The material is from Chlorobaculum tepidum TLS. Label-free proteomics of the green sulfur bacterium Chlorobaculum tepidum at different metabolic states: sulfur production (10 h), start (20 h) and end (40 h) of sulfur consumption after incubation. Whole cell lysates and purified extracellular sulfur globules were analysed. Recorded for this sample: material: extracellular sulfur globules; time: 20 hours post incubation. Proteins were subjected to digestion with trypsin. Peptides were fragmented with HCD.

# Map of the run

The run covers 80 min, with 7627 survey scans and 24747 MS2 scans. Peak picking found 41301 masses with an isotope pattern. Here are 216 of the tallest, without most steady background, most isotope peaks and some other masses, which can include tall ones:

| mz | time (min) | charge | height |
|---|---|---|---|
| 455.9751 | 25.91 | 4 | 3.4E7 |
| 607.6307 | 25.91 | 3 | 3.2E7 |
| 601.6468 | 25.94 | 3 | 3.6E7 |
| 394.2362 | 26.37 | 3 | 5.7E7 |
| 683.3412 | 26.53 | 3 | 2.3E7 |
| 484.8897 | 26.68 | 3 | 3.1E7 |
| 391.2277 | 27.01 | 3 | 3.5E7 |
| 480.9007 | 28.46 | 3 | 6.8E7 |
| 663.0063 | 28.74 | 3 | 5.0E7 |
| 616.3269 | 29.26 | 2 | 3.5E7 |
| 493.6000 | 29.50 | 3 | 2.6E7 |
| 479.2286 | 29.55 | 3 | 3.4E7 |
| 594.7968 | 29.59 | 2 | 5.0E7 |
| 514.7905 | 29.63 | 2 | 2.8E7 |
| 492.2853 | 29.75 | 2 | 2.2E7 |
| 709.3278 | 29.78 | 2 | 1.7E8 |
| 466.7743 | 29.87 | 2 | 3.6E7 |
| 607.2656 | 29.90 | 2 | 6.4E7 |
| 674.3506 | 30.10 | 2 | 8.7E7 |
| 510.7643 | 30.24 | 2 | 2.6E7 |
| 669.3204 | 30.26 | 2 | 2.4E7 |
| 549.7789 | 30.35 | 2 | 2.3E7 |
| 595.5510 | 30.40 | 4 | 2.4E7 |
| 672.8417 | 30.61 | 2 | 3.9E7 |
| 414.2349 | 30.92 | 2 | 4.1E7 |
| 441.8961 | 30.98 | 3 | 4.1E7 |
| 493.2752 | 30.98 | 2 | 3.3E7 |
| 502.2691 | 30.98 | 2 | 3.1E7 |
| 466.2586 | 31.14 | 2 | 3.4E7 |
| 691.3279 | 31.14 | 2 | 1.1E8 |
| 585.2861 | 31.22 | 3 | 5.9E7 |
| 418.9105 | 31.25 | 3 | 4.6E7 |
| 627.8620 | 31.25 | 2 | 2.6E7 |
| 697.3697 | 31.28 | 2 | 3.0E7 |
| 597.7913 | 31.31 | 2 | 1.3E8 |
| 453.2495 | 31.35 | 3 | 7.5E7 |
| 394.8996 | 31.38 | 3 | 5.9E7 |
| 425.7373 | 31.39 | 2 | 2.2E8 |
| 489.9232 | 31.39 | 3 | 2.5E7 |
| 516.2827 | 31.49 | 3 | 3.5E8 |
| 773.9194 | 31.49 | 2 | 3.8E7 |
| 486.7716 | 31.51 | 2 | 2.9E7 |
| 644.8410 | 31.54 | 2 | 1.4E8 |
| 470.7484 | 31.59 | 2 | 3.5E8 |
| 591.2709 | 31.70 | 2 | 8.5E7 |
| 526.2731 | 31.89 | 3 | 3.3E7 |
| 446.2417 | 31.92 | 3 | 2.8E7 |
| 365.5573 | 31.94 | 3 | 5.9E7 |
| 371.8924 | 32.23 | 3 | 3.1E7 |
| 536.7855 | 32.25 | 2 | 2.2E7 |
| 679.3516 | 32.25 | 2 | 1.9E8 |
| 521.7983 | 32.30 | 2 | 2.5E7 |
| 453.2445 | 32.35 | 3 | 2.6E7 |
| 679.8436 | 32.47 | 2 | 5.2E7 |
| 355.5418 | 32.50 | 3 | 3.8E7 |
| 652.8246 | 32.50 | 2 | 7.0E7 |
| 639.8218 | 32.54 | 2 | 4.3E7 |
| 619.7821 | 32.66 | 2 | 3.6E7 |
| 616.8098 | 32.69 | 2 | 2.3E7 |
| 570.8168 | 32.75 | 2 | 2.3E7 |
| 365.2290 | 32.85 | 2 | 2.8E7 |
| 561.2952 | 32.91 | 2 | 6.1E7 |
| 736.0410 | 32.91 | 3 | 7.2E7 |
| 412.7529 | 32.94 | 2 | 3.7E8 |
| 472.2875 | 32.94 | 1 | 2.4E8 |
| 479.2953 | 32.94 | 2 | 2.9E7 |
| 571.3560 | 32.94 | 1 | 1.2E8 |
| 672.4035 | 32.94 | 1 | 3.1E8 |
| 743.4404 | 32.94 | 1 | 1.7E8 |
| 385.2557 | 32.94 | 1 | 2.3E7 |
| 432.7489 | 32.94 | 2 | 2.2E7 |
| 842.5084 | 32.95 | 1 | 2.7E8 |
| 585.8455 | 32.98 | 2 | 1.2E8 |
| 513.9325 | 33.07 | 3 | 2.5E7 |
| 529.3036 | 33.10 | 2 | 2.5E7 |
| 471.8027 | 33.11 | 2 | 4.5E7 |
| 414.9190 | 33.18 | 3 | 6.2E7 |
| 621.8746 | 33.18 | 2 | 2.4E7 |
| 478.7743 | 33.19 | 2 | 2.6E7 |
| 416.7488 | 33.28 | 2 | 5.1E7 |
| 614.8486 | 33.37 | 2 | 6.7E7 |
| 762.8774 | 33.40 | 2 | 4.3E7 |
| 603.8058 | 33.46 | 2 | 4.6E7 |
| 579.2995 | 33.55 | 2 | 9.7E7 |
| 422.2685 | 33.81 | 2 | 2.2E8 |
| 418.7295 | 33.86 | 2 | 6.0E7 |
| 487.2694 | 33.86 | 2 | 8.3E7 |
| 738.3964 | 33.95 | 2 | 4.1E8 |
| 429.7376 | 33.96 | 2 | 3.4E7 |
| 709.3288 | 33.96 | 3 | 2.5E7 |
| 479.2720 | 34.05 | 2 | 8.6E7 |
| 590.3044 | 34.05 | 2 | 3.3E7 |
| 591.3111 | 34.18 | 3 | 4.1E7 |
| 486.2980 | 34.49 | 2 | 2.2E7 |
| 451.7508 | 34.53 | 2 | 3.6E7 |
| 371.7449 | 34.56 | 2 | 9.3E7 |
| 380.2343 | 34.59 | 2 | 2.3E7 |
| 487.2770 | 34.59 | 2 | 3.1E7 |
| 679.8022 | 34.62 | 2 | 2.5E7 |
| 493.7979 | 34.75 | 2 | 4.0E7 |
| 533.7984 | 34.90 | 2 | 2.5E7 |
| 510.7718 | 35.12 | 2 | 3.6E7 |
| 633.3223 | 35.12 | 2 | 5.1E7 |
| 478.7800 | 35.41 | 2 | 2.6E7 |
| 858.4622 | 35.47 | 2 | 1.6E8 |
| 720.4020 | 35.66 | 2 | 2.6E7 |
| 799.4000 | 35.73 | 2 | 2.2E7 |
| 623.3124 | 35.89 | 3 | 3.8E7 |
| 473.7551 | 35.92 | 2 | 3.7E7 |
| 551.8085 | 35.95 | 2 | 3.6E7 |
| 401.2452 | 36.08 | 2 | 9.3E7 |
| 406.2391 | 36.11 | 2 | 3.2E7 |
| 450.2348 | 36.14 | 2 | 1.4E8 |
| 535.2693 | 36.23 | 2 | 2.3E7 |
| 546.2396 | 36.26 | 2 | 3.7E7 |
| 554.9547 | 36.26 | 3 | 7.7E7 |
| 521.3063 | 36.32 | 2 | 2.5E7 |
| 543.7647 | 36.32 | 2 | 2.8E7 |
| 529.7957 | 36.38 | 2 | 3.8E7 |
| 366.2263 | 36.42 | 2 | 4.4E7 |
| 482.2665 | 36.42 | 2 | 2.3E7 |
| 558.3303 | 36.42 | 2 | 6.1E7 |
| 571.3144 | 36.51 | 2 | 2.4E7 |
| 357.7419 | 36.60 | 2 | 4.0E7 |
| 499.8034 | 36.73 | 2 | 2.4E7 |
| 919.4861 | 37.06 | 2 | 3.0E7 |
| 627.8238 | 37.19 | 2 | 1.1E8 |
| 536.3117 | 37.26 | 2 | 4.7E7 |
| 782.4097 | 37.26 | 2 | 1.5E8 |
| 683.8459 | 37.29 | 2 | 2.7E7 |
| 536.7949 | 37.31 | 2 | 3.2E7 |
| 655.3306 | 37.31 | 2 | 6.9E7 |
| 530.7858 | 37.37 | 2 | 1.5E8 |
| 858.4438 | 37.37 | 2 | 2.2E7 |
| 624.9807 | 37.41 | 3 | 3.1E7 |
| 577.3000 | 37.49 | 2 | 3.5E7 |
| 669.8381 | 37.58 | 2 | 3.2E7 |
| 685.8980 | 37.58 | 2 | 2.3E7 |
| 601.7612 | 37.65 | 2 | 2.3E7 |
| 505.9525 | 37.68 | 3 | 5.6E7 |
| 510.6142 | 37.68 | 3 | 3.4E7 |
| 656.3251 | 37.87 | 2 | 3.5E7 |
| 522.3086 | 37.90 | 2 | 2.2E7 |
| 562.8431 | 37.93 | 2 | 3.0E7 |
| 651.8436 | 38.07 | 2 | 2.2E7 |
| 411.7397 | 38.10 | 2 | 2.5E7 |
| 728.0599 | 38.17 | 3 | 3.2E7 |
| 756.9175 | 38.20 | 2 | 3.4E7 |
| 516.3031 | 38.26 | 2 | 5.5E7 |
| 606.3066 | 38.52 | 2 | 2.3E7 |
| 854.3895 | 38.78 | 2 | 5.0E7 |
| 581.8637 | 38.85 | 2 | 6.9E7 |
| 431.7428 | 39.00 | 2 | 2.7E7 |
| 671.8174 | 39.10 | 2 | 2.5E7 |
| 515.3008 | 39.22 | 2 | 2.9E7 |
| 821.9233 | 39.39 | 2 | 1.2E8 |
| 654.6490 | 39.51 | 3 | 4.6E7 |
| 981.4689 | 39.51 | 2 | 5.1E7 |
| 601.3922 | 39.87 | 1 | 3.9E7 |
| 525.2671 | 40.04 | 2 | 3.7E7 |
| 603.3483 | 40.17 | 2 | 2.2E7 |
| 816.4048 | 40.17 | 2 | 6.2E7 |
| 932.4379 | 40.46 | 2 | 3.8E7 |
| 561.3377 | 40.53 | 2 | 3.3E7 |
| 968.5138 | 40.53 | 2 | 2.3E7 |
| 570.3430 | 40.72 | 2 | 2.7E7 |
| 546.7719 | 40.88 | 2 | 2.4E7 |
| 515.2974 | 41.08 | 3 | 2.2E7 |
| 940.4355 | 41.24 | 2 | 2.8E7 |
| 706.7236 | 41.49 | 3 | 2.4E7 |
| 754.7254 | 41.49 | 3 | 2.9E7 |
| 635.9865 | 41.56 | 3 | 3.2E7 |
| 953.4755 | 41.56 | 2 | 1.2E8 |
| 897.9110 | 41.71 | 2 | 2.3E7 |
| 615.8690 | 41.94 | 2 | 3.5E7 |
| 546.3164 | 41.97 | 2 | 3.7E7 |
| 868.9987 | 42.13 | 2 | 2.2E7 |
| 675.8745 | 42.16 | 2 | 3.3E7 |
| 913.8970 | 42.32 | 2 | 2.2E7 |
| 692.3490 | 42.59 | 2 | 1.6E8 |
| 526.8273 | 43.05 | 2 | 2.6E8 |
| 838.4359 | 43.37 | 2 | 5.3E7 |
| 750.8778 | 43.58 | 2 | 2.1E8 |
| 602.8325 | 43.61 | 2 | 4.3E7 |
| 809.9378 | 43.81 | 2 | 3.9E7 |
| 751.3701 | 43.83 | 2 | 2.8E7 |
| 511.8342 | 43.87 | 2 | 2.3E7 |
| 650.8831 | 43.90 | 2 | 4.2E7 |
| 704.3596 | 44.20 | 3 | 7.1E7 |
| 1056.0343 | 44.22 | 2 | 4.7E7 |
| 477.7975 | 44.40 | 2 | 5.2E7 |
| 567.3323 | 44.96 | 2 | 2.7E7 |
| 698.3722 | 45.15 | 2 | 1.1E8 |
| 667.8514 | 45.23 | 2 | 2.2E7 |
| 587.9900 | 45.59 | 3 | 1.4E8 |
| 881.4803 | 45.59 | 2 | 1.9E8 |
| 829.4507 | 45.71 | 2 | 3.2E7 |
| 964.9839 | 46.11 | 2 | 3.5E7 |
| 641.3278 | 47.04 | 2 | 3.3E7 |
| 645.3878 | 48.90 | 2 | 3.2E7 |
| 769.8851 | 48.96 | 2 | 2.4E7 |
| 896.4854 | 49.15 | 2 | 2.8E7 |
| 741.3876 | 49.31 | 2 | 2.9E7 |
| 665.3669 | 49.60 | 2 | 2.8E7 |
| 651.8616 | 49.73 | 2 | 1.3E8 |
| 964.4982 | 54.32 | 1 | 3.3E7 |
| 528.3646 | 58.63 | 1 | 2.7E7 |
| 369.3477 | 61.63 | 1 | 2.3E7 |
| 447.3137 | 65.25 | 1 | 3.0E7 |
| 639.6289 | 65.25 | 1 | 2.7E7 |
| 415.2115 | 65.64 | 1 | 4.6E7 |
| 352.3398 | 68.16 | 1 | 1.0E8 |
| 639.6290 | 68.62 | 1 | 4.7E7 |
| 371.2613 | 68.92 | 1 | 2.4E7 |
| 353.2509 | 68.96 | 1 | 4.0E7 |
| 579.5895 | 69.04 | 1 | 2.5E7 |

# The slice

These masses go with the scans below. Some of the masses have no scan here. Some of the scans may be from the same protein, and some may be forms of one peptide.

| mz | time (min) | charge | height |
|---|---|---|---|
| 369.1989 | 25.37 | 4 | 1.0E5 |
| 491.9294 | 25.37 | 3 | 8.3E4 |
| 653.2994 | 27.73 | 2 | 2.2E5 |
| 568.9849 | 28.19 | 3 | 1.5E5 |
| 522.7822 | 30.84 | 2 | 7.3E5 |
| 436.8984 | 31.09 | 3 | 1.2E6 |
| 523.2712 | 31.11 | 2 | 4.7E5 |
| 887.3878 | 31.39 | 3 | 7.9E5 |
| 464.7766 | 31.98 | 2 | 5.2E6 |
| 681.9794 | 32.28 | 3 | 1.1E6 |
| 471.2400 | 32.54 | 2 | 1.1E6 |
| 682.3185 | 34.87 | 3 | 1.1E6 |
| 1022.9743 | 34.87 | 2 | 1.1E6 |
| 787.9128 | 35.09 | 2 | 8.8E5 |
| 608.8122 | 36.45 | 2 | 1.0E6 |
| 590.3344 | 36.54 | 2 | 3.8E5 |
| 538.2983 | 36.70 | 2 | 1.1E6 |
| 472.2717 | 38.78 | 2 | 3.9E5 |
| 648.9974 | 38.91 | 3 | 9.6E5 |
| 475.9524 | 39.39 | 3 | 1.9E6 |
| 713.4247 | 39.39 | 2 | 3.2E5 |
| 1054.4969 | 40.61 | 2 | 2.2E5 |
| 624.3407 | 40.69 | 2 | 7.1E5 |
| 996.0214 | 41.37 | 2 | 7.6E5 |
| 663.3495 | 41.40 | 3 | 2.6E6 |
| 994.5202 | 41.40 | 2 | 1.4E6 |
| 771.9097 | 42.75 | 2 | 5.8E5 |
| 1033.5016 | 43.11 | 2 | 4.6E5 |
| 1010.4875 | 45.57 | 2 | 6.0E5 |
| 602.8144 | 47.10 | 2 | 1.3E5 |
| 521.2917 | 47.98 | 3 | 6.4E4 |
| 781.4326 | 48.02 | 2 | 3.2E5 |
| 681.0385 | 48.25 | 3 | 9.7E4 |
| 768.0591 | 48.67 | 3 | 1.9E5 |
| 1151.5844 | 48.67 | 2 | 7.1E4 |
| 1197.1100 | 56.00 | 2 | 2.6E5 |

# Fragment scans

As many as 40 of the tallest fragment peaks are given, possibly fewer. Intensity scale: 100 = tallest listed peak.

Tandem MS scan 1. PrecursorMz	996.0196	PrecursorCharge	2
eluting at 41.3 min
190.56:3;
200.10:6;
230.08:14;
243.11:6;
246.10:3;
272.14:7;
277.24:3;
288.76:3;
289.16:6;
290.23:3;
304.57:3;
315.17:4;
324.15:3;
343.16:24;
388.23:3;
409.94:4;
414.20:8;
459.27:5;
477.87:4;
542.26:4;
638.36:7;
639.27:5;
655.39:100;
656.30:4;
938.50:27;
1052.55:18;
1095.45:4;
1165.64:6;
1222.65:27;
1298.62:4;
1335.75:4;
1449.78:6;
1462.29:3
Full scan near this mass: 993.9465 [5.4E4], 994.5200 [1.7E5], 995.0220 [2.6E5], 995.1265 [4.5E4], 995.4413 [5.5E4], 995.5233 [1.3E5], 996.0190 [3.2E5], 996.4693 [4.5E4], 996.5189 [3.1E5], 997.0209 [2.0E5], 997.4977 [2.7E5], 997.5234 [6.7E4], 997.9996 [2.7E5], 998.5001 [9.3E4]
Peak labels:
289.16: y2
388.23: y3
459.27: y4
655.39: y6
938.50: y9
1052.55: y10
1165.64: y11
1222.65: y12
1335.75: y13
1449.78: y14
230.08: b2
343.16: b3
414.20: b4
542.26: b5
656.30: b6
272.14: y2-NH3
638.36: y6-NH3
639.27: b6-NH3
315.17: a3
200.10: int(AQ)
243.11: int(QN)
Top candidate: NDLAQNIGINPADPVAVNR
Reliability: almost certain
Runners-up: none in contention
From: POTRA domain-containing protein (CT1669, Q8KBW3)

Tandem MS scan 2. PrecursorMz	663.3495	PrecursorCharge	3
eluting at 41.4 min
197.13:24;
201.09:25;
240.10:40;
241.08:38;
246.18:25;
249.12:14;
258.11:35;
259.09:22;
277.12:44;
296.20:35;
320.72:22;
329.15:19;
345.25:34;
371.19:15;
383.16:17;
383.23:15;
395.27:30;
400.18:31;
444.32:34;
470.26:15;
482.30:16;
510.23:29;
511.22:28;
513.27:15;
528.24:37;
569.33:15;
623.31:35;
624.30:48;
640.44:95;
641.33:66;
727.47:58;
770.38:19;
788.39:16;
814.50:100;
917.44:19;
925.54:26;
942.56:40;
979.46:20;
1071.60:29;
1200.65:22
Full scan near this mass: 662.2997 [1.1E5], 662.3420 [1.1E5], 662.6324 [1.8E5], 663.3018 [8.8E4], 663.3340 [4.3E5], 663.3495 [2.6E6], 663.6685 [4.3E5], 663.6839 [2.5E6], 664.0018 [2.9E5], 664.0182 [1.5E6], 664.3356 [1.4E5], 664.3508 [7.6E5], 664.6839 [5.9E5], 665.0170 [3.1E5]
Peak labels:
246.18: y2
345.25: y3
444.32: y4
640.44: y6
320.72: y6++
727.47: y7
814.50: y8
942.56: y9
1071.60: y10
1200.65: y11
400.18: b4
528.24: b5
641.33: b6
788.39: b7
917.44: b8
925.54: y9-NH3
383.16: b4-NH3
510.23: b5-H2O
511.22: b5-NH3
623.31: b6-H2O
624.30: b6-NH3
770.38: b7-H2O
197.13: int(PV)
201.09: int(AE)
240.10: int(EQ-H2O)
241.08: int(EE-H2O)
249.12: int(FE-CO)
258.11: int(EQ)
259.09: int(EE)
277.12: int(FE)
296.20: int(PVV)
329.15: int(AEQ)
371.19: int(EQL)
383.23: int(SPVV)
395.27: int(PVVV)
Top candidate: QAAEQLFEEQSSPVVVVK
Reliability: almost certain
Runners-up: none in contention
From: Succinate--CoA ligase [ADP-forming] subunit beta (sucC, Q8KFE7)

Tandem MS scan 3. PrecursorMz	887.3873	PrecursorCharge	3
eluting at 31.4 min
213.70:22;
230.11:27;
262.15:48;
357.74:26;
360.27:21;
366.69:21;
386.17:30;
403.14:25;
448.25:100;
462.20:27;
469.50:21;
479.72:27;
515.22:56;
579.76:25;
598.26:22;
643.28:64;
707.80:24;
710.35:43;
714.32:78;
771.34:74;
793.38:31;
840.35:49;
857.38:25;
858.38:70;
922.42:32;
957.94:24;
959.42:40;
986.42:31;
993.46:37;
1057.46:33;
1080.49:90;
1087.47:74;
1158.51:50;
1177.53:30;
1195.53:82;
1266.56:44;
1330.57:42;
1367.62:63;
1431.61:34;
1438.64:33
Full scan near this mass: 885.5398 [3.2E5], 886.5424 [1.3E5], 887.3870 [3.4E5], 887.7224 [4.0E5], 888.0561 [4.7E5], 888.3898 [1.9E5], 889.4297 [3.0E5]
Peak labels:
262.15: y2
448.25: y4
710.35: y6
857.38: y7
986.42: y8
1057.46: y9
1330.57: y12
1431.61: y13
515.22: b4
643.28: b6
714.32: b7
771.34: b8
386.17: b8++
858.38: b9
959.42: b10
1087.47: b11
1158.51: b12
579.76: b12++
793.38: y7-CH4SO
922.42: y8-CH4SO
993.46: y9-CH4SO
1080.49: y10-CH4SO
1195.53: y11-CH4SO
1266.56: y12-CH4SO
1367.62: y13-CH4SO
707.80: y13-NH3++
1438.64: y14-CH4SO
840.35: b9-H2O
230.11: int(TQ)
403.14: int(DSAE)
Top candidate: RQDDGAAGSTQAATADSAEM(+15.99)FDSVSR
Reliability: almost certain
Runners-up: none in contention
From: RNA polymerase sigma-54 factor (rpoN, Q8KD61)

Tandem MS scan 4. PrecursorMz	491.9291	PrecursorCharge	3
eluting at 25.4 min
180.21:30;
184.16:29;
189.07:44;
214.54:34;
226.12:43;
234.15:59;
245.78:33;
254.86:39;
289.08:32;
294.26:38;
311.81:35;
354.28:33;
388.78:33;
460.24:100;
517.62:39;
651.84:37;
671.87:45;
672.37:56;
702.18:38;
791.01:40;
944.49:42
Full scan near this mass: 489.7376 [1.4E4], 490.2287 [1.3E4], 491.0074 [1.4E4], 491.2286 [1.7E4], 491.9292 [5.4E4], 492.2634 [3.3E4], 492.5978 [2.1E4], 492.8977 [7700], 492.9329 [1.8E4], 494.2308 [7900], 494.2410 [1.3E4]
Peak labels:
234.15: y2
460.24: y4
671.87: y12++
189.07: b2
672.37: y12++ isotope
Top candidate: MGVNKDQIKPESK
Reliability: highly likely
Runners-up: none in contention
From: Acyl carrier protein (acpP, Q8KAN9)

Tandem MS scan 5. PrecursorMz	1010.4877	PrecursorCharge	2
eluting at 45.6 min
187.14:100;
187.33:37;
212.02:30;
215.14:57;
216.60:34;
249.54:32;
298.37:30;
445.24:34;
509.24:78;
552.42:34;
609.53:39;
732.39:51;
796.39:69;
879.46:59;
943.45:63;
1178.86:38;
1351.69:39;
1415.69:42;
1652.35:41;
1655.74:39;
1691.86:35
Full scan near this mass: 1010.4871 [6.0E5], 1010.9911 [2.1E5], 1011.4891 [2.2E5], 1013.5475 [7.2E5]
Peak labels:
509.24: y4
796.39: y7
943.45: y8
1415.69: y13
215.14: b2
445.24: y4-CH4SO
732.39: y7-CH4SO
879.46: y8-CH4SO
1351.69: y13-CH4SO
187.14: a2
Top candidate: TLENFGSTNLFSSISM(+15.99)QK
Reliability: highly likely
Runners-up: none in contention
From: POTRA domain-containing protein (CT1669, Q8KBW3)

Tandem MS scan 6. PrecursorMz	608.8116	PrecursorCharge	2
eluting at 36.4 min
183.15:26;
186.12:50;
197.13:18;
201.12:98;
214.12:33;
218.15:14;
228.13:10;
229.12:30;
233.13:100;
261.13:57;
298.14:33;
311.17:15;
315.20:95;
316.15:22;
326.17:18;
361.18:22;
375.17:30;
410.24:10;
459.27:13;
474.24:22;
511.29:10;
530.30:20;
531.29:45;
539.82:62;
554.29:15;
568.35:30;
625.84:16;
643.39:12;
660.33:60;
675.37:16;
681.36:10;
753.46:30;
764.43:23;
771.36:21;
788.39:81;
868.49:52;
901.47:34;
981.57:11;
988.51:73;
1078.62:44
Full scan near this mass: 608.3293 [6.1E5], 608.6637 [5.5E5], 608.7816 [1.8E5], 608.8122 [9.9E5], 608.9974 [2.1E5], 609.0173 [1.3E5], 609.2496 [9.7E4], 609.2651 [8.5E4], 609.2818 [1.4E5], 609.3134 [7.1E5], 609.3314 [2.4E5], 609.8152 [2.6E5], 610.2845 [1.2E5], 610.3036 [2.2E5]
Peak labels:
361.18: y3
531.29: y5
660.33: y6
788.39: y7
901.47: y8
988.51: y9
229.12: b2
316.15: b3
771.36: y7-NH3
298.14: b3-H2O
201.12: a2
228.13: int(GIG)
Top candidate: DLSLQEGIGER
Reliability: almost certain
Runners-up: none in contention
From: RNA polymerase sigma-54 factor (rpoN, Q8KD61)
Further peaks fit a co-eluting peptide: M(+15.99)LNVVGDPIDGKGPVPAK [z=3] - y2 218.15, b2 261.13, y3 315.20, b3 375.17, b4 474.24, y6 568.35, y8 753.46, y9 868.49, y10 981.57, y11 1078.62

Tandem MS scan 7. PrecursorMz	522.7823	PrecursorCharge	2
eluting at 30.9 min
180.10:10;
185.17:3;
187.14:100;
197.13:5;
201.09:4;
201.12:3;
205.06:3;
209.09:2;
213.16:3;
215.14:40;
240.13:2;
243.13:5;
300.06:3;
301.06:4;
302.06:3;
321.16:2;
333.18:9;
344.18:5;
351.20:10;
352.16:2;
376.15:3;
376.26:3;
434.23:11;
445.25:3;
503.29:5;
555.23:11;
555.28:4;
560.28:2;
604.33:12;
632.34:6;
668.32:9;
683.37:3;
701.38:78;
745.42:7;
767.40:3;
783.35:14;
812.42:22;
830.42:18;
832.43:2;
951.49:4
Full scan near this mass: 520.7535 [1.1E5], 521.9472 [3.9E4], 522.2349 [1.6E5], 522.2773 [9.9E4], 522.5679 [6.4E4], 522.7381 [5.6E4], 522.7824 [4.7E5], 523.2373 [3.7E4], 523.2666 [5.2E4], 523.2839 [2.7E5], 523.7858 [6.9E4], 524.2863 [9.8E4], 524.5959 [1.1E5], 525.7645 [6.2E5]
Peak labels:
333.18: y3
434.23: y4
604.33: y6
701.38: y7
351.20: y7++
830.42: y8
215.14: b2
344.18: b3
683.37: y7-H2O
812.42: y8-H2O
197.13: b2-H2O
187.14: a2
243.13: int(LE)
555.28: int(PGLTGE)
Top candidate: TLEPGLTGEK
Reliability: almost certain
Runners-up: none in contention
From: Protoporphyrinogen IX oxidase (CT1504, Q8KCB9)

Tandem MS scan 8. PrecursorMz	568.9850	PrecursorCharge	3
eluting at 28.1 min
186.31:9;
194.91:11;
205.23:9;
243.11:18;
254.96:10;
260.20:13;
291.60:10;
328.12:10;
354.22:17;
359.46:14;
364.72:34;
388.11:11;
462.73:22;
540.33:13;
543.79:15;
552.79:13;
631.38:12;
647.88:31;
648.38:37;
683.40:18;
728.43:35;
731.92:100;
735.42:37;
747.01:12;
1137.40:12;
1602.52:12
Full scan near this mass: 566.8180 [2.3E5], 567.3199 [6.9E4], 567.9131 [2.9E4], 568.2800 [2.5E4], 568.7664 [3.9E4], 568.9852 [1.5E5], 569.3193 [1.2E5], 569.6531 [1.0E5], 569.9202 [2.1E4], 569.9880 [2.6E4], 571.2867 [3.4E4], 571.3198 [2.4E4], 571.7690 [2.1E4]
Peak labels: no assignments
Top candidate: unassigned

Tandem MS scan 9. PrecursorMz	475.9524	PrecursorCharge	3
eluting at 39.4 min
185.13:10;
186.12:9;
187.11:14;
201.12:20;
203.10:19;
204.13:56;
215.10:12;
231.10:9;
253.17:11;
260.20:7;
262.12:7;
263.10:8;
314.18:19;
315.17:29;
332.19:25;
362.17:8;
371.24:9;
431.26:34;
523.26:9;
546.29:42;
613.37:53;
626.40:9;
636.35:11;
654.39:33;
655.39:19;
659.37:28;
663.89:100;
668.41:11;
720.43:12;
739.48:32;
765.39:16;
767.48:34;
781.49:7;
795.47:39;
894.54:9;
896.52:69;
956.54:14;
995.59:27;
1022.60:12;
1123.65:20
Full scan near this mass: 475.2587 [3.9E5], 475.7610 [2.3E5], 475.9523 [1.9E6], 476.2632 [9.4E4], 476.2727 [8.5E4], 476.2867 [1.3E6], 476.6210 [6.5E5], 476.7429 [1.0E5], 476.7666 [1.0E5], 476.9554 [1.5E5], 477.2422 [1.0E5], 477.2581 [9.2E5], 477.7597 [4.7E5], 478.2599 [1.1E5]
Peak labels:
204.13: y2
332.19: y3
431.26: y4
546.29: y5
659.37: y6
956.54: y9
613.37: y11++
663.89: y12++
201.12: b2
654.39: b6
767.48: b7
995.59: b9
186.12: y2-H2O
187.11: y2-NH3
314.18: y3-H2O
315.17: y3-NH3
626.40: a6
739.48: a7
215.10: int(DV)
371.24: int(TLR)
Top candidate: VTLRPSILDVQGK
Reliability: almost certain
Runners-up: none in contention
From: Phosphoribosylformylglycinamidine synthase subunit PurS (purS, Q8KCS4)

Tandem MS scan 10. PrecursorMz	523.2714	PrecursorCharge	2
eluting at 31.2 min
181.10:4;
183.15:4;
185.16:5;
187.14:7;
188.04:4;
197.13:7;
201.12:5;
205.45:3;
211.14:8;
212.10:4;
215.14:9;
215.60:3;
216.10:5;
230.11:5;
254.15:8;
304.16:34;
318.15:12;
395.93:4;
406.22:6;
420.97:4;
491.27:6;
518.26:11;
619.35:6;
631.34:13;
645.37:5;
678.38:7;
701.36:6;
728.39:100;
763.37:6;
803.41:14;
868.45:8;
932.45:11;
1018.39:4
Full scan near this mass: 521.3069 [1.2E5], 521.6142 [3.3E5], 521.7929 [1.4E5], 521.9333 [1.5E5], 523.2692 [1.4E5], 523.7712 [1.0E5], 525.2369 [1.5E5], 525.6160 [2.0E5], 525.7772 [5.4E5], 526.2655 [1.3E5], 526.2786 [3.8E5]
Peak labels:
304.16: y2
518.26: y4
631.34: y5
728.39: y6
932.45: y8
318.15: b3
868.45: y8-CH4SO
254.15: b3-CH4SO
678.38: b7-CH4SO
491.27: precursor-CH4SO++
183.15: int(PI-CO)
211.14: int(PI)
Top candidate: LGM(+15.99)PIVDER
Reliability: almost certain
Runners-up: none in contention
From: Iron-sulfur cluster-binding protein (CT2146, Q8KAL0)

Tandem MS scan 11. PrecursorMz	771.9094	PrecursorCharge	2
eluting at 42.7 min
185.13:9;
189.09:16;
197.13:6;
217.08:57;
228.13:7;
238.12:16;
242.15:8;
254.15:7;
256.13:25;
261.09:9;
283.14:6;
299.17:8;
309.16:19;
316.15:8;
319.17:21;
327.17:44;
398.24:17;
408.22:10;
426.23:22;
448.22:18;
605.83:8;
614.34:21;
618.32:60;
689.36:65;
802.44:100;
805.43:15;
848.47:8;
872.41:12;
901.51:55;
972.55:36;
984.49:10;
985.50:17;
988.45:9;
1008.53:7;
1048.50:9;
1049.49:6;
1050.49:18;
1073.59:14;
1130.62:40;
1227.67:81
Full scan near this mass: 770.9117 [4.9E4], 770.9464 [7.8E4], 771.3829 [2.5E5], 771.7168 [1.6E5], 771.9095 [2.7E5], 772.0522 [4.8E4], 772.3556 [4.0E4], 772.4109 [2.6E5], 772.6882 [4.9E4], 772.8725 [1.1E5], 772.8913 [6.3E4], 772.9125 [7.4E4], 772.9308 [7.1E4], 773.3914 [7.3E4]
Peak labels:
319.17: y3
448.22: y4
618.32: y6
689.36: y7
802.44: y8
901.51: y9
972.55: y10
1073.59: y11
1130.62: y12
1227.67: y13
614.34: y13++
217.08: b2
316.15: b3
189.09: a2
185.13: int(LA)
197.13: int(VP)
238.12: int(PGT-H2O)
242.15: int(LAG)
254.15: int(VPG)
256.13: int(PGT)
327.17: int(PGTA)
426.23: int(PGTAV)
Top candidate: TDVPGTAVLAGIEGSR
Reliability: almost certain
Runners-up: none in contention
From: DNA repair protein RadA (radA, Q8KD59)

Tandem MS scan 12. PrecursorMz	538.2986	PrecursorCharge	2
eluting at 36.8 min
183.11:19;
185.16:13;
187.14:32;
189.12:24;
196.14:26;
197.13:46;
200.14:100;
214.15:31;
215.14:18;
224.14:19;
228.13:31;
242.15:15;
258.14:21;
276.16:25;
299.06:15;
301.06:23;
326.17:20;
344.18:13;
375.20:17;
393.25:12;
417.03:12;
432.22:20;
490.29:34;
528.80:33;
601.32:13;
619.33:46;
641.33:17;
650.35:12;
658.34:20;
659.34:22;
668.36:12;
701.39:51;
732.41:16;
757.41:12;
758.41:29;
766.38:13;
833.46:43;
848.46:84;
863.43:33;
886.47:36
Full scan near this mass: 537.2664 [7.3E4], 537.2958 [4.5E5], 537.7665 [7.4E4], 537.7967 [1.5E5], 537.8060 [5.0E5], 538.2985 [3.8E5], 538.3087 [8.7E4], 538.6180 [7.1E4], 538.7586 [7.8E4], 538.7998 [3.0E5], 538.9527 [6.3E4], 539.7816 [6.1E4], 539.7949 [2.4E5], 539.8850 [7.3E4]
Peak labels:
701.39: y7
848.46: y8
228.13: b2
375.20: b3
200.14: a2
Top candidate: NLFGAGQQLK
Reliability: highly likely
Runners-up: none in contention
From: POTRA domain-containing protein (CT1669, Q8KBW3)

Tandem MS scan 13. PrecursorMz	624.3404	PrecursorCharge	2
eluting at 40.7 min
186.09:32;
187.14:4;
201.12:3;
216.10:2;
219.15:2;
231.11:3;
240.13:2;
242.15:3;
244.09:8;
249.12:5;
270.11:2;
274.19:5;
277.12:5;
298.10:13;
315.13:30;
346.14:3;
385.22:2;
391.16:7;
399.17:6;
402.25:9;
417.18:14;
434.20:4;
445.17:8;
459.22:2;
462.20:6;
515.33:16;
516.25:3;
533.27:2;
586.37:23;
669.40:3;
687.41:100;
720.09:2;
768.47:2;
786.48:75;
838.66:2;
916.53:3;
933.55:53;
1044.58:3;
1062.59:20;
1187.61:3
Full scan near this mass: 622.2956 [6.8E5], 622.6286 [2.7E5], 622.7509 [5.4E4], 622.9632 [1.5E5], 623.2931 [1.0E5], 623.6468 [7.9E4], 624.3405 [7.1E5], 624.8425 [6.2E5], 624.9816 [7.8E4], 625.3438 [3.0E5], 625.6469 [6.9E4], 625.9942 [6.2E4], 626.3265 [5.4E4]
Peak labels:
274.19: y2
402.25: y3
515.33: y4
586.37: y5
687.41: y6
786.48: y7
933.55: y8
1062.59: y9
186.09: b2
315.13: b3
462.20: b4
385.22: y3-NH3
669.40: y6-H2O
768.47: y7-H2O
916.53: y8-NH3
1044.58: y9-H2O
298.10: b3-NH3
445.17: b4-NH3
434.20: a4
201.12: int(VT)
216.10: int(NE-CO)
242.15: int(LQ)
244.09: int(NE)
249.12: int(EF-CO)
277.12: int(EF)
391.16: int(NEF)
Top candidate: ANEFVTALQVR
Reliability: almost certain
Runners-up: none in contention
From: RNA polymerase sigma-54 factor (rpoN, Q8KD61)

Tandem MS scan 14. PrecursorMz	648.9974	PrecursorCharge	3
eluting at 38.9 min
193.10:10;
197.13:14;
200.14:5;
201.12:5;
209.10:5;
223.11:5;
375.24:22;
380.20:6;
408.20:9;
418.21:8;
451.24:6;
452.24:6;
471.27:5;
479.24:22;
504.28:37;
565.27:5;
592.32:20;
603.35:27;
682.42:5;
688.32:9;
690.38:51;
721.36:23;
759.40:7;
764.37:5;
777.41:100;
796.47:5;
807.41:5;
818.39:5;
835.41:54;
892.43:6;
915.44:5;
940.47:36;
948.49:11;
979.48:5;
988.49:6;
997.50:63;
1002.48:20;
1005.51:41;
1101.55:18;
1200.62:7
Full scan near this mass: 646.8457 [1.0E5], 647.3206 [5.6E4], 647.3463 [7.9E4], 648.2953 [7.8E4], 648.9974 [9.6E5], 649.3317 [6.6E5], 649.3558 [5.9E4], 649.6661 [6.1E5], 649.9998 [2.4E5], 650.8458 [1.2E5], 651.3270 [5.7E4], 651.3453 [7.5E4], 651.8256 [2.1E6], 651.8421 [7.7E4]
Peak labels:
375.24: y3
504.28: y4
603.35: y5
690.38: y6
777.41: y7
940.47: y8
997.50: y9
408.20: b4
479.24: b5
592.32: b6
721.36: b7
835.41: b8
418.21: b8++
948.49: b9
1005.51: b10
759.40: y7-H2O
380.20: y7-H2O++
979.48: y9-H2O
988.49: b10-NH3
451.24: a5
807.41: a8
201.12: int(SI)
209.10: int(HA)
Top candidate: AAQHALENLGYSSVESIR
Reliability: almost certain
Runners-up: none in contention
From: Phosphoribosylformylglycinamidine synthase subunit PurS (purS, Q8KCS4)

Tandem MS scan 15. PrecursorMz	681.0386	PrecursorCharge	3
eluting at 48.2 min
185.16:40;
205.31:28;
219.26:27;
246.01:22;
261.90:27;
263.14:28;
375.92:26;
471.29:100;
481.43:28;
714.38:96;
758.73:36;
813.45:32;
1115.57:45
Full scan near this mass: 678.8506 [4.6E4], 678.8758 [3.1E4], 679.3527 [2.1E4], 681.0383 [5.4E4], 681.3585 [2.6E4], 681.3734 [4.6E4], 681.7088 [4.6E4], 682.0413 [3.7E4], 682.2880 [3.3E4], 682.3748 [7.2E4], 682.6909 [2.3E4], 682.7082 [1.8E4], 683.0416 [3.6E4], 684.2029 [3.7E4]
Peak labels:
471.29: y5
714.38: y8
813.45: y9
1115.57: b12
185.16: a2
Top candidate: VLGGGLM(+15.99)EASAILVGGEPGIGK
Reliability: about even
Runners-up: none in contention
From: DNA repair protein RadA (radA, Q8KD59), if the peptide is right

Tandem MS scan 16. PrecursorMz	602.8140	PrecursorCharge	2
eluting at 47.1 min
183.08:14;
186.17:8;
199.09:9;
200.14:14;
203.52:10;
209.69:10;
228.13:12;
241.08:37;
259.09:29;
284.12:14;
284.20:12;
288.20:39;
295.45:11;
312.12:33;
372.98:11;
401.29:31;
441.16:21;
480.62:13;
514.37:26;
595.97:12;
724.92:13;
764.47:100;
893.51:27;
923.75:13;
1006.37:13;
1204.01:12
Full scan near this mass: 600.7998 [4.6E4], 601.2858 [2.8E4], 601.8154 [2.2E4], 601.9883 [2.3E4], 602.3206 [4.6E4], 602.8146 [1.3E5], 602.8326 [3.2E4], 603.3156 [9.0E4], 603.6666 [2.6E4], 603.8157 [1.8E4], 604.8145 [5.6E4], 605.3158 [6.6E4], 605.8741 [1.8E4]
Peak labels:
288.20: y2
401.29: y3
514.37: y4
764.47: y6
893.51: y7
183.08: b2
312.12: b3
441.16: b4
284.12: a3
241.08: int(EE-H2O)
259.09: int(EE)
Top candidate: (-17.03)-QAEEYSLLLR
Reliability: almost certain
Runners-up: none in contention
From: Protoporphyrinogen IX oxidase (CT1504, Q8KCB9)

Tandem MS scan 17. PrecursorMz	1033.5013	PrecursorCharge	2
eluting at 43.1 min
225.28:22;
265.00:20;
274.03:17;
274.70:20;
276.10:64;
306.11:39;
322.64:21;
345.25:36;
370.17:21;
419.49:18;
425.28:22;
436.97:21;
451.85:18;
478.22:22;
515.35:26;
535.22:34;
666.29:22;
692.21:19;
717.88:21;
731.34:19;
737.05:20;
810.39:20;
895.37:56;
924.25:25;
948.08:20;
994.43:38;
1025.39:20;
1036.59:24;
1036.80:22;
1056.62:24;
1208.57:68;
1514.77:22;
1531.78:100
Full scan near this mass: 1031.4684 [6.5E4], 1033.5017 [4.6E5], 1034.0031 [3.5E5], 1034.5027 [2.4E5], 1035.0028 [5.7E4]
Peak labels:
478.22: y4
666.29: y6
895.37: y8
994.43: y9
1208.57: y11
717.88: y13++
1531.78: y14
306.11: b3
535.22: b5
1514.77: y14-NH3
370.17: b4-CH4SO
276.10: int(M(+15.99)Q)
425.28: int(TPLI)
Top candidate: SAM(+15.99)QTPLITLVNDSTEKDS
Reliability: highly likely
Runners-up: none in contention
From: UPF0761 membrane protein CT1325 (CT1325, Q8KCT5)

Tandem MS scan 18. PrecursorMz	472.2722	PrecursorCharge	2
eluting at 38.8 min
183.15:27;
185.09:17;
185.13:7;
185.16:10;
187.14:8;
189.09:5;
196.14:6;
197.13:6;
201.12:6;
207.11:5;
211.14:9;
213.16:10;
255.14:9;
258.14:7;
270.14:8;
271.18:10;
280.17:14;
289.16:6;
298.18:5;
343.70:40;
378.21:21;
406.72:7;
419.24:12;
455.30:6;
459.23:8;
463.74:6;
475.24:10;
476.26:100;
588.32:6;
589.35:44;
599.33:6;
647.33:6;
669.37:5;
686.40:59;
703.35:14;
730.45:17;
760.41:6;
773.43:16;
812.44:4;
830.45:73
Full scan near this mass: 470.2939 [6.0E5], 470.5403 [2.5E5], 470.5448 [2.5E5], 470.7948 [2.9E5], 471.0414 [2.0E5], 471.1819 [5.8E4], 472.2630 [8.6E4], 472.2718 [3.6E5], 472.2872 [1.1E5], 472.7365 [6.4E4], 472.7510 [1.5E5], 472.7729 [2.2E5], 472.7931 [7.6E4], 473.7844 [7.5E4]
Peak labels:
419.24: y3
476.26: y4
589.35: y5
686.40: y6
343.70: y6++
773.43: y7
830.45: y8
258.14: b3
459.23: y4-NH3
669.37: y6-NH3
378.21: y7-H2O++
812.44: y8-H2O
406.72: y8-H2O++
183.15: int(PI-CO)
185.09: int(SP)
211.14: int(PI)
280.17: int(SPI-H2O)
298.18: int(SPI)
Top candidate: IGSPIGPFR
Reliability: almost certain
Runners-up: none in contention
From: POTRA domain-containing protein (CT1669, Q8KBW3)

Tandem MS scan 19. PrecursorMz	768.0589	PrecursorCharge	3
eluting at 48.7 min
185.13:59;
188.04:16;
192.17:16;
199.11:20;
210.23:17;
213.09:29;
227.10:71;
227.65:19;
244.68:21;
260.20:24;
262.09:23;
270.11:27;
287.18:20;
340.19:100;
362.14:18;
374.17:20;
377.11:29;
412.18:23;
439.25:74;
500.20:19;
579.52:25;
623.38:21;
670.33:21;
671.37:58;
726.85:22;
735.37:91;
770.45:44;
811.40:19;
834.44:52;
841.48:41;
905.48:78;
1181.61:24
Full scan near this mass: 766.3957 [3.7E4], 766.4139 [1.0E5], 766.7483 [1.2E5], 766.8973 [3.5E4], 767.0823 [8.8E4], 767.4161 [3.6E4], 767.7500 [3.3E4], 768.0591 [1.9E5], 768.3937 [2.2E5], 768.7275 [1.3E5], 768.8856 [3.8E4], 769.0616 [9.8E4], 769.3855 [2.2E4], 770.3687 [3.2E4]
Peak labels:
260.20: y2
735.37: y6
834.44: y7
905.48: y8
185.13: b2
671.37: b6
770.45: b7
841.48: y8-CH4SO
1181.61: y12-CH4SO
270.11: int(GPD)
340.19: int(PEL)
362.14: int(M(+15.99)DV)
374.17: int(FPE)
377.11: int(NM(+15.99)D)
412.18: int(PDGAA)
439.25: int(PELV)
Top candidate: ALFPELVTEGPDGAAVNM(+15.99)DVLK
Reliability: highly likely
Runners-up: none in contention
From: site-specific DNA-methyltransferase (adenine-specific) (mod, Q8KDY6)

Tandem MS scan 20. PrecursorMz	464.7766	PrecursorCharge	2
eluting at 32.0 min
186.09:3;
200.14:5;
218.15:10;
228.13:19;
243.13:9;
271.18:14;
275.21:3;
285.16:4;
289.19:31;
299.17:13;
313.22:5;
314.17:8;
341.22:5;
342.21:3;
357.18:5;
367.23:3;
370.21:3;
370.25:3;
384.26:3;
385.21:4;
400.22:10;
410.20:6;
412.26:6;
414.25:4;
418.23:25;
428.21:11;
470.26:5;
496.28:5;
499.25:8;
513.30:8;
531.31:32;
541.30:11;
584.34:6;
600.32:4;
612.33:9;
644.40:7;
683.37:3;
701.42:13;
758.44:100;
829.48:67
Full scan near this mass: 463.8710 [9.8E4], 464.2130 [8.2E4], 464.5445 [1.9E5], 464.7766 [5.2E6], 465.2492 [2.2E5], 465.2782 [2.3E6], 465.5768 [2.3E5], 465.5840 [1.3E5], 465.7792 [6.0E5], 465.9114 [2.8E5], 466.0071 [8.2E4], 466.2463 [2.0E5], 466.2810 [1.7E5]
Peak labels:
218.15: y2
289.19: y3
418.23: y4
531.31: y5
644.40: y6
701.42: y7
758.44: y8
829.48: y9
228.13: b3
285.16: b4
271.18: y3-H2O
400.22: y4-H2O
513.30: y5-H2O
200.14: a3
186.09: int(AGG)
243.13: int(IE)
299.17: int(AGGI)
314.17: int(IEA)
341.22: int(GGII)
385.21: int(IEAA)
Top candidate: VAGGIIEAAK
Reliability: almost certain
Runners-up: none in contention
From: Succinate--CoA ligase [ADP-forming] subunit beta (sucC, Q8KFE7)

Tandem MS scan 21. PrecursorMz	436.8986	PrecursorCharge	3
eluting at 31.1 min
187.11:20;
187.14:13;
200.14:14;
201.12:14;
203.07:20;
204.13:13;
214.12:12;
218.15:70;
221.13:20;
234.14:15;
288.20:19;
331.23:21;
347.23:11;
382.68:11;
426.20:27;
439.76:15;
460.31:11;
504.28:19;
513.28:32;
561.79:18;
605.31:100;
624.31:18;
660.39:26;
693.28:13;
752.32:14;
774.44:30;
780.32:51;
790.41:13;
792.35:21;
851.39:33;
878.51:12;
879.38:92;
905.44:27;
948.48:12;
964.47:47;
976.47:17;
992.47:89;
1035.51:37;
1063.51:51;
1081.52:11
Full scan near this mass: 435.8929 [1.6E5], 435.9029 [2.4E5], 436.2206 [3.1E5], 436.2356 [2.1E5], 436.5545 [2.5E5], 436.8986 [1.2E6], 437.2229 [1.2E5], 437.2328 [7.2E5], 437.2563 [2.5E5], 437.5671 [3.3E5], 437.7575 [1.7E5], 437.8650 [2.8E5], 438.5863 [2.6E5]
Peak labels:
218.15: y2
331.23: y3
878.51: y7
439.76: y7++
504.28: y8++
561.79: y9++
605.31: y10++
187.11: b2
879.38: b7
200.14: y2-H2O
201.12: y2-NH3
851.39: a7
Top candidate: VSDEYREVLAK
Reliability: almost certain
Runners-up: none in contention
From: RNA polymerase sigma-54 factor (rpoN, Q8KD61)

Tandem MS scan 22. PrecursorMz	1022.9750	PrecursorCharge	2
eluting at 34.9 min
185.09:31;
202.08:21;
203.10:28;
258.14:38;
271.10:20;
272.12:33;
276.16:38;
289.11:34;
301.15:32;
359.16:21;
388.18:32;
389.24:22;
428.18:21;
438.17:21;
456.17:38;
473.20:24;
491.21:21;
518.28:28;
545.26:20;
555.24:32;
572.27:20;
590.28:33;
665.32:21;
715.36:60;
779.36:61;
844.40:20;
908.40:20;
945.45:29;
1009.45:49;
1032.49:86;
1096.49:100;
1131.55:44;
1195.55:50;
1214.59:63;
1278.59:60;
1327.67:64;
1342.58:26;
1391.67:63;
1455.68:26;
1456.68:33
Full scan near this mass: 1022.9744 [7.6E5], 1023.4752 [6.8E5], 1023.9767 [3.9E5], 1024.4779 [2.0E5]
Peak labels:
276.16: y2
389.24: y3
518.28: y4
665.32: y5
779.36: y7
908.40: y8
1009.45: y9
1096.49: y10
1195.55: y11
1342.58: y12
1455.68: y13
203.10: b2
491.21: b5
590.28: b6
258.14: y2-H2O
715.36: y7-CH4SO
844.40: y8-CH4SO
945.45: y9-CH4SO
1032.49: y10-CH4SO
1131.55: y11-CH4SO
1278.59: y12-CH4SO
1391.67: y13-CH4SO
185.09: b2-H2O
272.12: b3-H2O
359.16: b4-H2O
473.20: b5-H2O
572.27: b6-H2O
202.08: int(SN)
271.10: int(SSN-H2O)
289.11: int(SSN)
301.15: int(SNV)
388.18: int(SSNV)
1456.68: y13 isotope
Top candidate: TTSSNVLM(+15.99)VSTEGGM(+15.99)EIEK
Reliability: almost certain
Runners-up: none in contention
From: Succinate--CoA ligase [ADP-forming] subunit beta (sucC, Q8KFE7)

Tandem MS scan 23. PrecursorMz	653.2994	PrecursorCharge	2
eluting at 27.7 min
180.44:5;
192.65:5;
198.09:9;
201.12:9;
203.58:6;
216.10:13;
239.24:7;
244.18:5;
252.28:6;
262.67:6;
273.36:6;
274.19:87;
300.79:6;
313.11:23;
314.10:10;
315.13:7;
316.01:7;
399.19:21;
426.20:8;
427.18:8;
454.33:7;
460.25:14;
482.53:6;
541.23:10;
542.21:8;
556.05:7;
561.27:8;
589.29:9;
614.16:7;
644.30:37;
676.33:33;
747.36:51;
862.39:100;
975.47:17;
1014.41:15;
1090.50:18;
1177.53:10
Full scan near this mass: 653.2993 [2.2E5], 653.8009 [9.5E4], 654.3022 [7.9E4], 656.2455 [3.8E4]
Peak labels:
274.19: y2
460.25: y4
589.29: y5
676.33: y6
747.36: y7
862.39: y8
975.47: y9
1090.50: y10
1177.53: y11
216.10: b2
198.09: b2-H2O
313.11: b3-H2O
314.10: b3-NH3
426.20: b4-H2O
427.18: b4-NH3
541.23: b5-H2O
542.21: b5-NH3
1014.41: b10-H2O
644.30: precursor-H2O++
Top candidate: QSDIDASEADVR
Reliability: almost certain
Runners-up: none in contention
From: RNA polymerase sigma-54 factor (rpoN, Q8KD61)

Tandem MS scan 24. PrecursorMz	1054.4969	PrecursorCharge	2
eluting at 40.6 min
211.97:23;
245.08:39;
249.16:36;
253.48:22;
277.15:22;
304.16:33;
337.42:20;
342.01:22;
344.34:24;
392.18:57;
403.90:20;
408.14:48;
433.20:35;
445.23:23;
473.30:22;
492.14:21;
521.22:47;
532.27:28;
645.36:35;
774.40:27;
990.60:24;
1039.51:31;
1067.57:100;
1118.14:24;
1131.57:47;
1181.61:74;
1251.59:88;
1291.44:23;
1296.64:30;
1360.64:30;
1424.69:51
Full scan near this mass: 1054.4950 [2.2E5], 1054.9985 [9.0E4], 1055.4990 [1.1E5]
Peak labels:
304.16: y2
433.20: y3
532.27: y4
645.36: y5
774.40: y6
1131.57: y9
1360.64: y11
277.15: b2
392.18: b3
521.22: b4
1067.57: y9-CH4SO
1181.61: y10-CH4SO
1296.64: y11-CH4SO
1424.69: y12-CH4SO
249.16: a2
408.14: int(YDE)
Top candidate: IYDEVQDNPM(+15.99)LELVEER
Reliability: almost certain
Runners-up: none in contention
From: RNA polymerase sigma-54 factor (rpoN, Q8KD61)

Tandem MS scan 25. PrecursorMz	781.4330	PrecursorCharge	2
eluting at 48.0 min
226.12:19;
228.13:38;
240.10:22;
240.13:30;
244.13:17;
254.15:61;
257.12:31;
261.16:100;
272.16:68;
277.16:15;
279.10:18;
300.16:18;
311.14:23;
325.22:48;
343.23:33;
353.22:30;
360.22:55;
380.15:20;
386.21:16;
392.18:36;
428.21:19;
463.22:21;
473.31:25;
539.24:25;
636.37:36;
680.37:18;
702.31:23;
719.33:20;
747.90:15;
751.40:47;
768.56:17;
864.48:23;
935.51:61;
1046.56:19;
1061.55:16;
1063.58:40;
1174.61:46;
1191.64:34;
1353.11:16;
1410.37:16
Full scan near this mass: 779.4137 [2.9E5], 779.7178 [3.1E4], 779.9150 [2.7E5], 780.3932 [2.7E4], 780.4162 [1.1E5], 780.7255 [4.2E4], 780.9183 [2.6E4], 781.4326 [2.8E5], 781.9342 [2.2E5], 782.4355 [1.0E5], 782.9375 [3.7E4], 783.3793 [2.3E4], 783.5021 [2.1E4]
Peak labels:
261.16: y2
360.22: y3
473.31: y4
636.37: y5
751.40: y6
864.48: y7
935.51: y8
1063.58: y9
1191.64: y10
272.16: b3
244.13: y2-NH3
1046.56: y9-NH3
1174.61: y10-NH3
254.15: b3-H2O
353.22: b4-H2O
680.37: b7-H2O
228.13: int(VQ)
257.12: int(QQ)
277.16: int(YI)
279.10: int(DY)
300.16: int(AID)
386.21: int(GTVQ)
392.18: int(IDY)
428.21: int(QAID)
463.22: int(AIDY)
Top candidate: IGTVQQAIDYIVNK
Reliability: almost certain
Runners-up: none in contention
From: Acyl carrier protein (acpP, Q8KAN9)

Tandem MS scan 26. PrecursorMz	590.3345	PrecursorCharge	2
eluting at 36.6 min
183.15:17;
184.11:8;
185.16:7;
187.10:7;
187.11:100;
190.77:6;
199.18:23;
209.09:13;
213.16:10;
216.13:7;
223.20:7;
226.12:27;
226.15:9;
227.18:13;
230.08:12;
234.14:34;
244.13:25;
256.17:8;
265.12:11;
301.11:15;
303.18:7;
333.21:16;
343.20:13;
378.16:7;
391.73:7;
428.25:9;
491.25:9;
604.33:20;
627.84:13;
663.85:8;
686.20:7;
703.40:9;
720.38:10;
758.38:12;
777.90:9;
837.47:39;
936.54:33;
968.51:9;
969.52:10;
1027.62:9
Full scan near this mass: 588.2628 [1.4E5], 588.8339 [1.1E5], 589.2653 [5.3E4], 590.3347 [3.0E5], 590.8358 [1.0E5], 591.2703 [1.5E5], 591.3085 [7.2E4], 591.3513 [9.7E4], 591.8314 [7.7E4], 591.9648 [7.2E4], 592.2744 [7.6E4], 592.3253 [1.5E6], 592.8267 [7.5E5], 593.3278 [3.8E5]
Peak labels:
234.14: y2
333.21: y3
837.47: y7
936.54: y8
244.13: b2
343.20: b3
226.12: b2-H2O
216.13: a2
378.16: int(VYD)
491.25: int(VYDI)
Top candidate: DKVYDIIVSK
Reliability: highly likely
Runners-up: none in contention
From: Acyl carrier protein (acpP, Q8KAN9)

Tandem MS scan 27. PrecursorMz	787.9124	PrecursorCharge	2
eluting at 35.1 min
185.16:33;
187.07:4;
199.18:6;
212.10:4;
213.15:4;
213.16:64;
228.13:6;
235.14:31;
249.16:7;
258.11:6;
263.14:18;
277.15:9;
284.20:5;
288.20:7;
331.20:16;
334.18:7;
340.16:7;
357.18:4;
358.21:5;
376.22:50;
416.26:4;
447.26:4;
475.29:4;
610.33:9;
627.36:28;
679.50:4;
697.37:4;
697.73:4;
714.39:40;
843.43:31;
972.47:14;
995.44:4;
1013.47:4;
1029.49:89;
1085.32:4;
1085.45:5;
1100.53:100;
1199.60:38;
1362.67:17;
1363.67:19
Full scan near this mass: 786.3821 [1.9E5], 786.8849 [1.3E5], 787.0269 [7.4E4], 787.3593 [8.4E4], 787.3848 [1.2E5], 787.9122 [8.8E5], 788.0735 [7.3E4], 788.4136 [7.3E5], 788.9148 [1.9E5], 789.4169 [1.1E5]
Peak labels:
288.20: y2
416.26: y3
627.36: y5
714.39: y6
843.43: y7
972.47: y8
1029.49: y9
1100.53: y10
1199.60: y11
1362.67: y12
213.16: b2
376.22: b3
475.29: b4
610.33: y5-NH3
697.37: y6-NH3
358.21: b3-H2O
185.16: a2
187.07: int(GE)
212.10: int(PN)
228.13: int(VAG)
235.14: int(YV-CO)
249.16: int(LY-CO)
258.11: int(AGE)
263.14: int(YV)
277.15: int(LY)
334.18: int(YVA)
340.16: int(PNQ)
357.18: int(VAGE)
447.26: int(LYVA)
1363.67: y12 isotope
Top candidate: VLYVAGEESPNQIR
Reliability: almost certain
Runners-up: none in contention
From: DNA repair protein RadA (radA, Q8KD59)

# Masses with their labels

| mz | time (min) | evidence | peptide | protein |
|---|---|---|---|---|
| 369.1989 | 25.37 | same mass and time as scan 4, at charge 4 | MGVNKDQIKPESK | acpP |
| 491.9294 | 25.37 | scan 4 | MGVNKDQIKPESK | acpP |
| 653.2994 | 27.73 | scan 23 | QSDIDASEADVR | rpoN |
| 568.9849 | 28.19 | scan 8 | unlabelled | - |
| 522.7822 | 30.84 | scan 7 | TLEPGLTGEK | Protoporphyrinogen IX oxidase (Q8KCB9) |
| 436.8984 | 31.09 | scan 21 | VSDEYREVLAK | rpoN |
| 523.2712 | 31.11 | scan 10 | LGM(+15.99)PIVDER | Iron-sulfur cluster-binding protein (Q8KAL0) |
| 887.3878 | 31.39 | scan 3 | RQDDGAAGSTQAATADSAEM(+15.99)FDSVSR | rpoN |
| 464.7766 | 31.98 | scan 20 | VAGGIIEAAK | sucC |
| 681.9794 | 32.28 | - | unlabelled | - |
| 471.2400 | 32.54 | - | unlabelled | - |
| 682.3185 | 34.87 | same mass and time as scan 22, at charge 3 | TTSSNVLM(+15.99)VSTEGGM(+15.99)EIEK | sucC |
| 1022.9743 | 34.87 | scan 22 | TTSSNVLM(+15.99)VSTEGGM(+15.99)EIEK | sucC |
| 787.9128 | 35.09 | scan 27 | VLYVAGEESPNQIR | radA |
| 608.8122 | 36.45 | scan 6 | DLSLQEGIGER | rpoN |
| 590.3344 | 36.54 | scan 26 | DKVYDIIVSK | acpP |
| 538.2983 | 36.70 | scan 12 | NLFGAGQQLK | POTRA domain-containing protein (Q8KBW3) |
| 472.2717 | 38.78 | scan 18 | IGSPIGPFR | POTRA domain-containing protein (Q8KBW3) |
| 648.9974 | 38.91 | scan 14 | AAQHALENLGYSSVESIR | purS |
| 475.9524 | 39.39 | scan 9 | VTLRPSILDVQGK | purS |
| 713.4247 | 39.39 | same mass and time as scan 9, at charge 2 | VTLRPSILDVQGK | purS |
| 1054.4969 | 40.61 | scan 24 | IYDEVQDNPM(+15.99)LELVEER | rpoN |
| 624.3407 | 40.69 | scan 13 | ANEFVTALQVR | rpoN |
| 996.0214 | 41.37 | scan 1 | NDLAQNIGINPADPVAVNR | POTRA domain-containing protein (Q8KBW3) |
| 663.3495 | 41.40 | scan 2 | QAAEQLFEEQSSPVVVVK | sucC |
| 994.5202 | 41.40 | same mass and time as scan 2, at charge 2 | QAAEQLFEEQSSPVVVVK | sucC |
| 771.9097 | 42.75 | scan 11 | TDVPGTAVLAGIEGSR | radA |
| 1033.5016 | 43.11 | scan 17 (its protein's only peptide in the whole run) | SAM(+15.99)QTPLITLVNDSTEKDS | CT1325 (rests on one peptide) |
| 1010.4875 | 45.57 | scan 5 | TLENFGSTNLFSSISM(+15.99)QK | POTRA domain-containing protein (Q8KBW3) |
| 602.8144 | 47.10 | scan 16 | (-17.03)-QAEEYSLLLR | Protoporphyrinogen IX oxidase (Q8KCB9) |
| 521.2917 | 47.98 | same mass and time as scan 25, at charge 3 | IGTVQQAIDYIVNK | acpP |
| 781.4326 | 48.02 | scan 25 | IGTVQQAIDYIVNK | acpP |
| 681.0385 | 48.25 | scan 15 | VLGGGLM(+15.99)EASAILVGGEPGIGK (uncertain) | radA, if the peptide is right |
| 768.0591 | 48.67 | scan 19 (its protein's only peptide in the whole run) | ALFPELVTEGPDGAAVNM(+15.99)DVLK | mod (rests on one peptide) |
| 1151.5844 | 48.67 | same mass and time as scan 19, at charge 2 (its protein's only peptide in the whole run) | ALFPELVTEGPDGAAVNM(+15.99)DVLK | mod (rests on one peptide) |
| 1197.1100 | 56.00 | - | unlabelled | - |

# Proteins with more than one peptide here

- Scans 1, 5, 12 and 18: 4 peptides of POTRA domain-containing protein (CT1669, Q8KBW3). These scans cover residues 285-302, 349-358, 468-486 and 699-707 of its 743 residues.
- Scans 2, 20 and 22: 3 peptides of Succinate--CoA ligase [ADP-forming] subunit beta (sucC, Q8KFE7). These scans cover residues 33-50, 121-139 and 332-341 of its 392 residues.
- Scans 3, 6, 13, 21, 23 and 24: 6 peptides of RNA polymerase sigma-54 factor (rpoN, Q8KD61). These scans cover residues 36-78, 128-138, 169-180, 305-315 and 333-343 of its 484 residues.
- Scans 4, 25 and 26: 3 peptides of Acyl carrier protein (acpP, Q8KAN9). These scans cover residues 8-30 and 65-78 of its 81 residues.
- Scans 7 and 16: 2 peptides of Protoporphyrinogen IX oxidase (CT1504, Q8KCB9). These scans cover residues 31-40 and 42-51 of its 145 residues.
- Scans 9 and 14: 2 peptides of Phosphoribosylformylglycinamidine synthase subunit PurS (purS, Q8KCS4). These scans cover residues 9-39 of its 84 residues.
- Scans 11 and 27: 2 peptides of DNA repair protein RadA (radA, Q8KD59). These scans cover residues 118-131 and 286-301 of its 456 residues. Scan 15 may belong here too.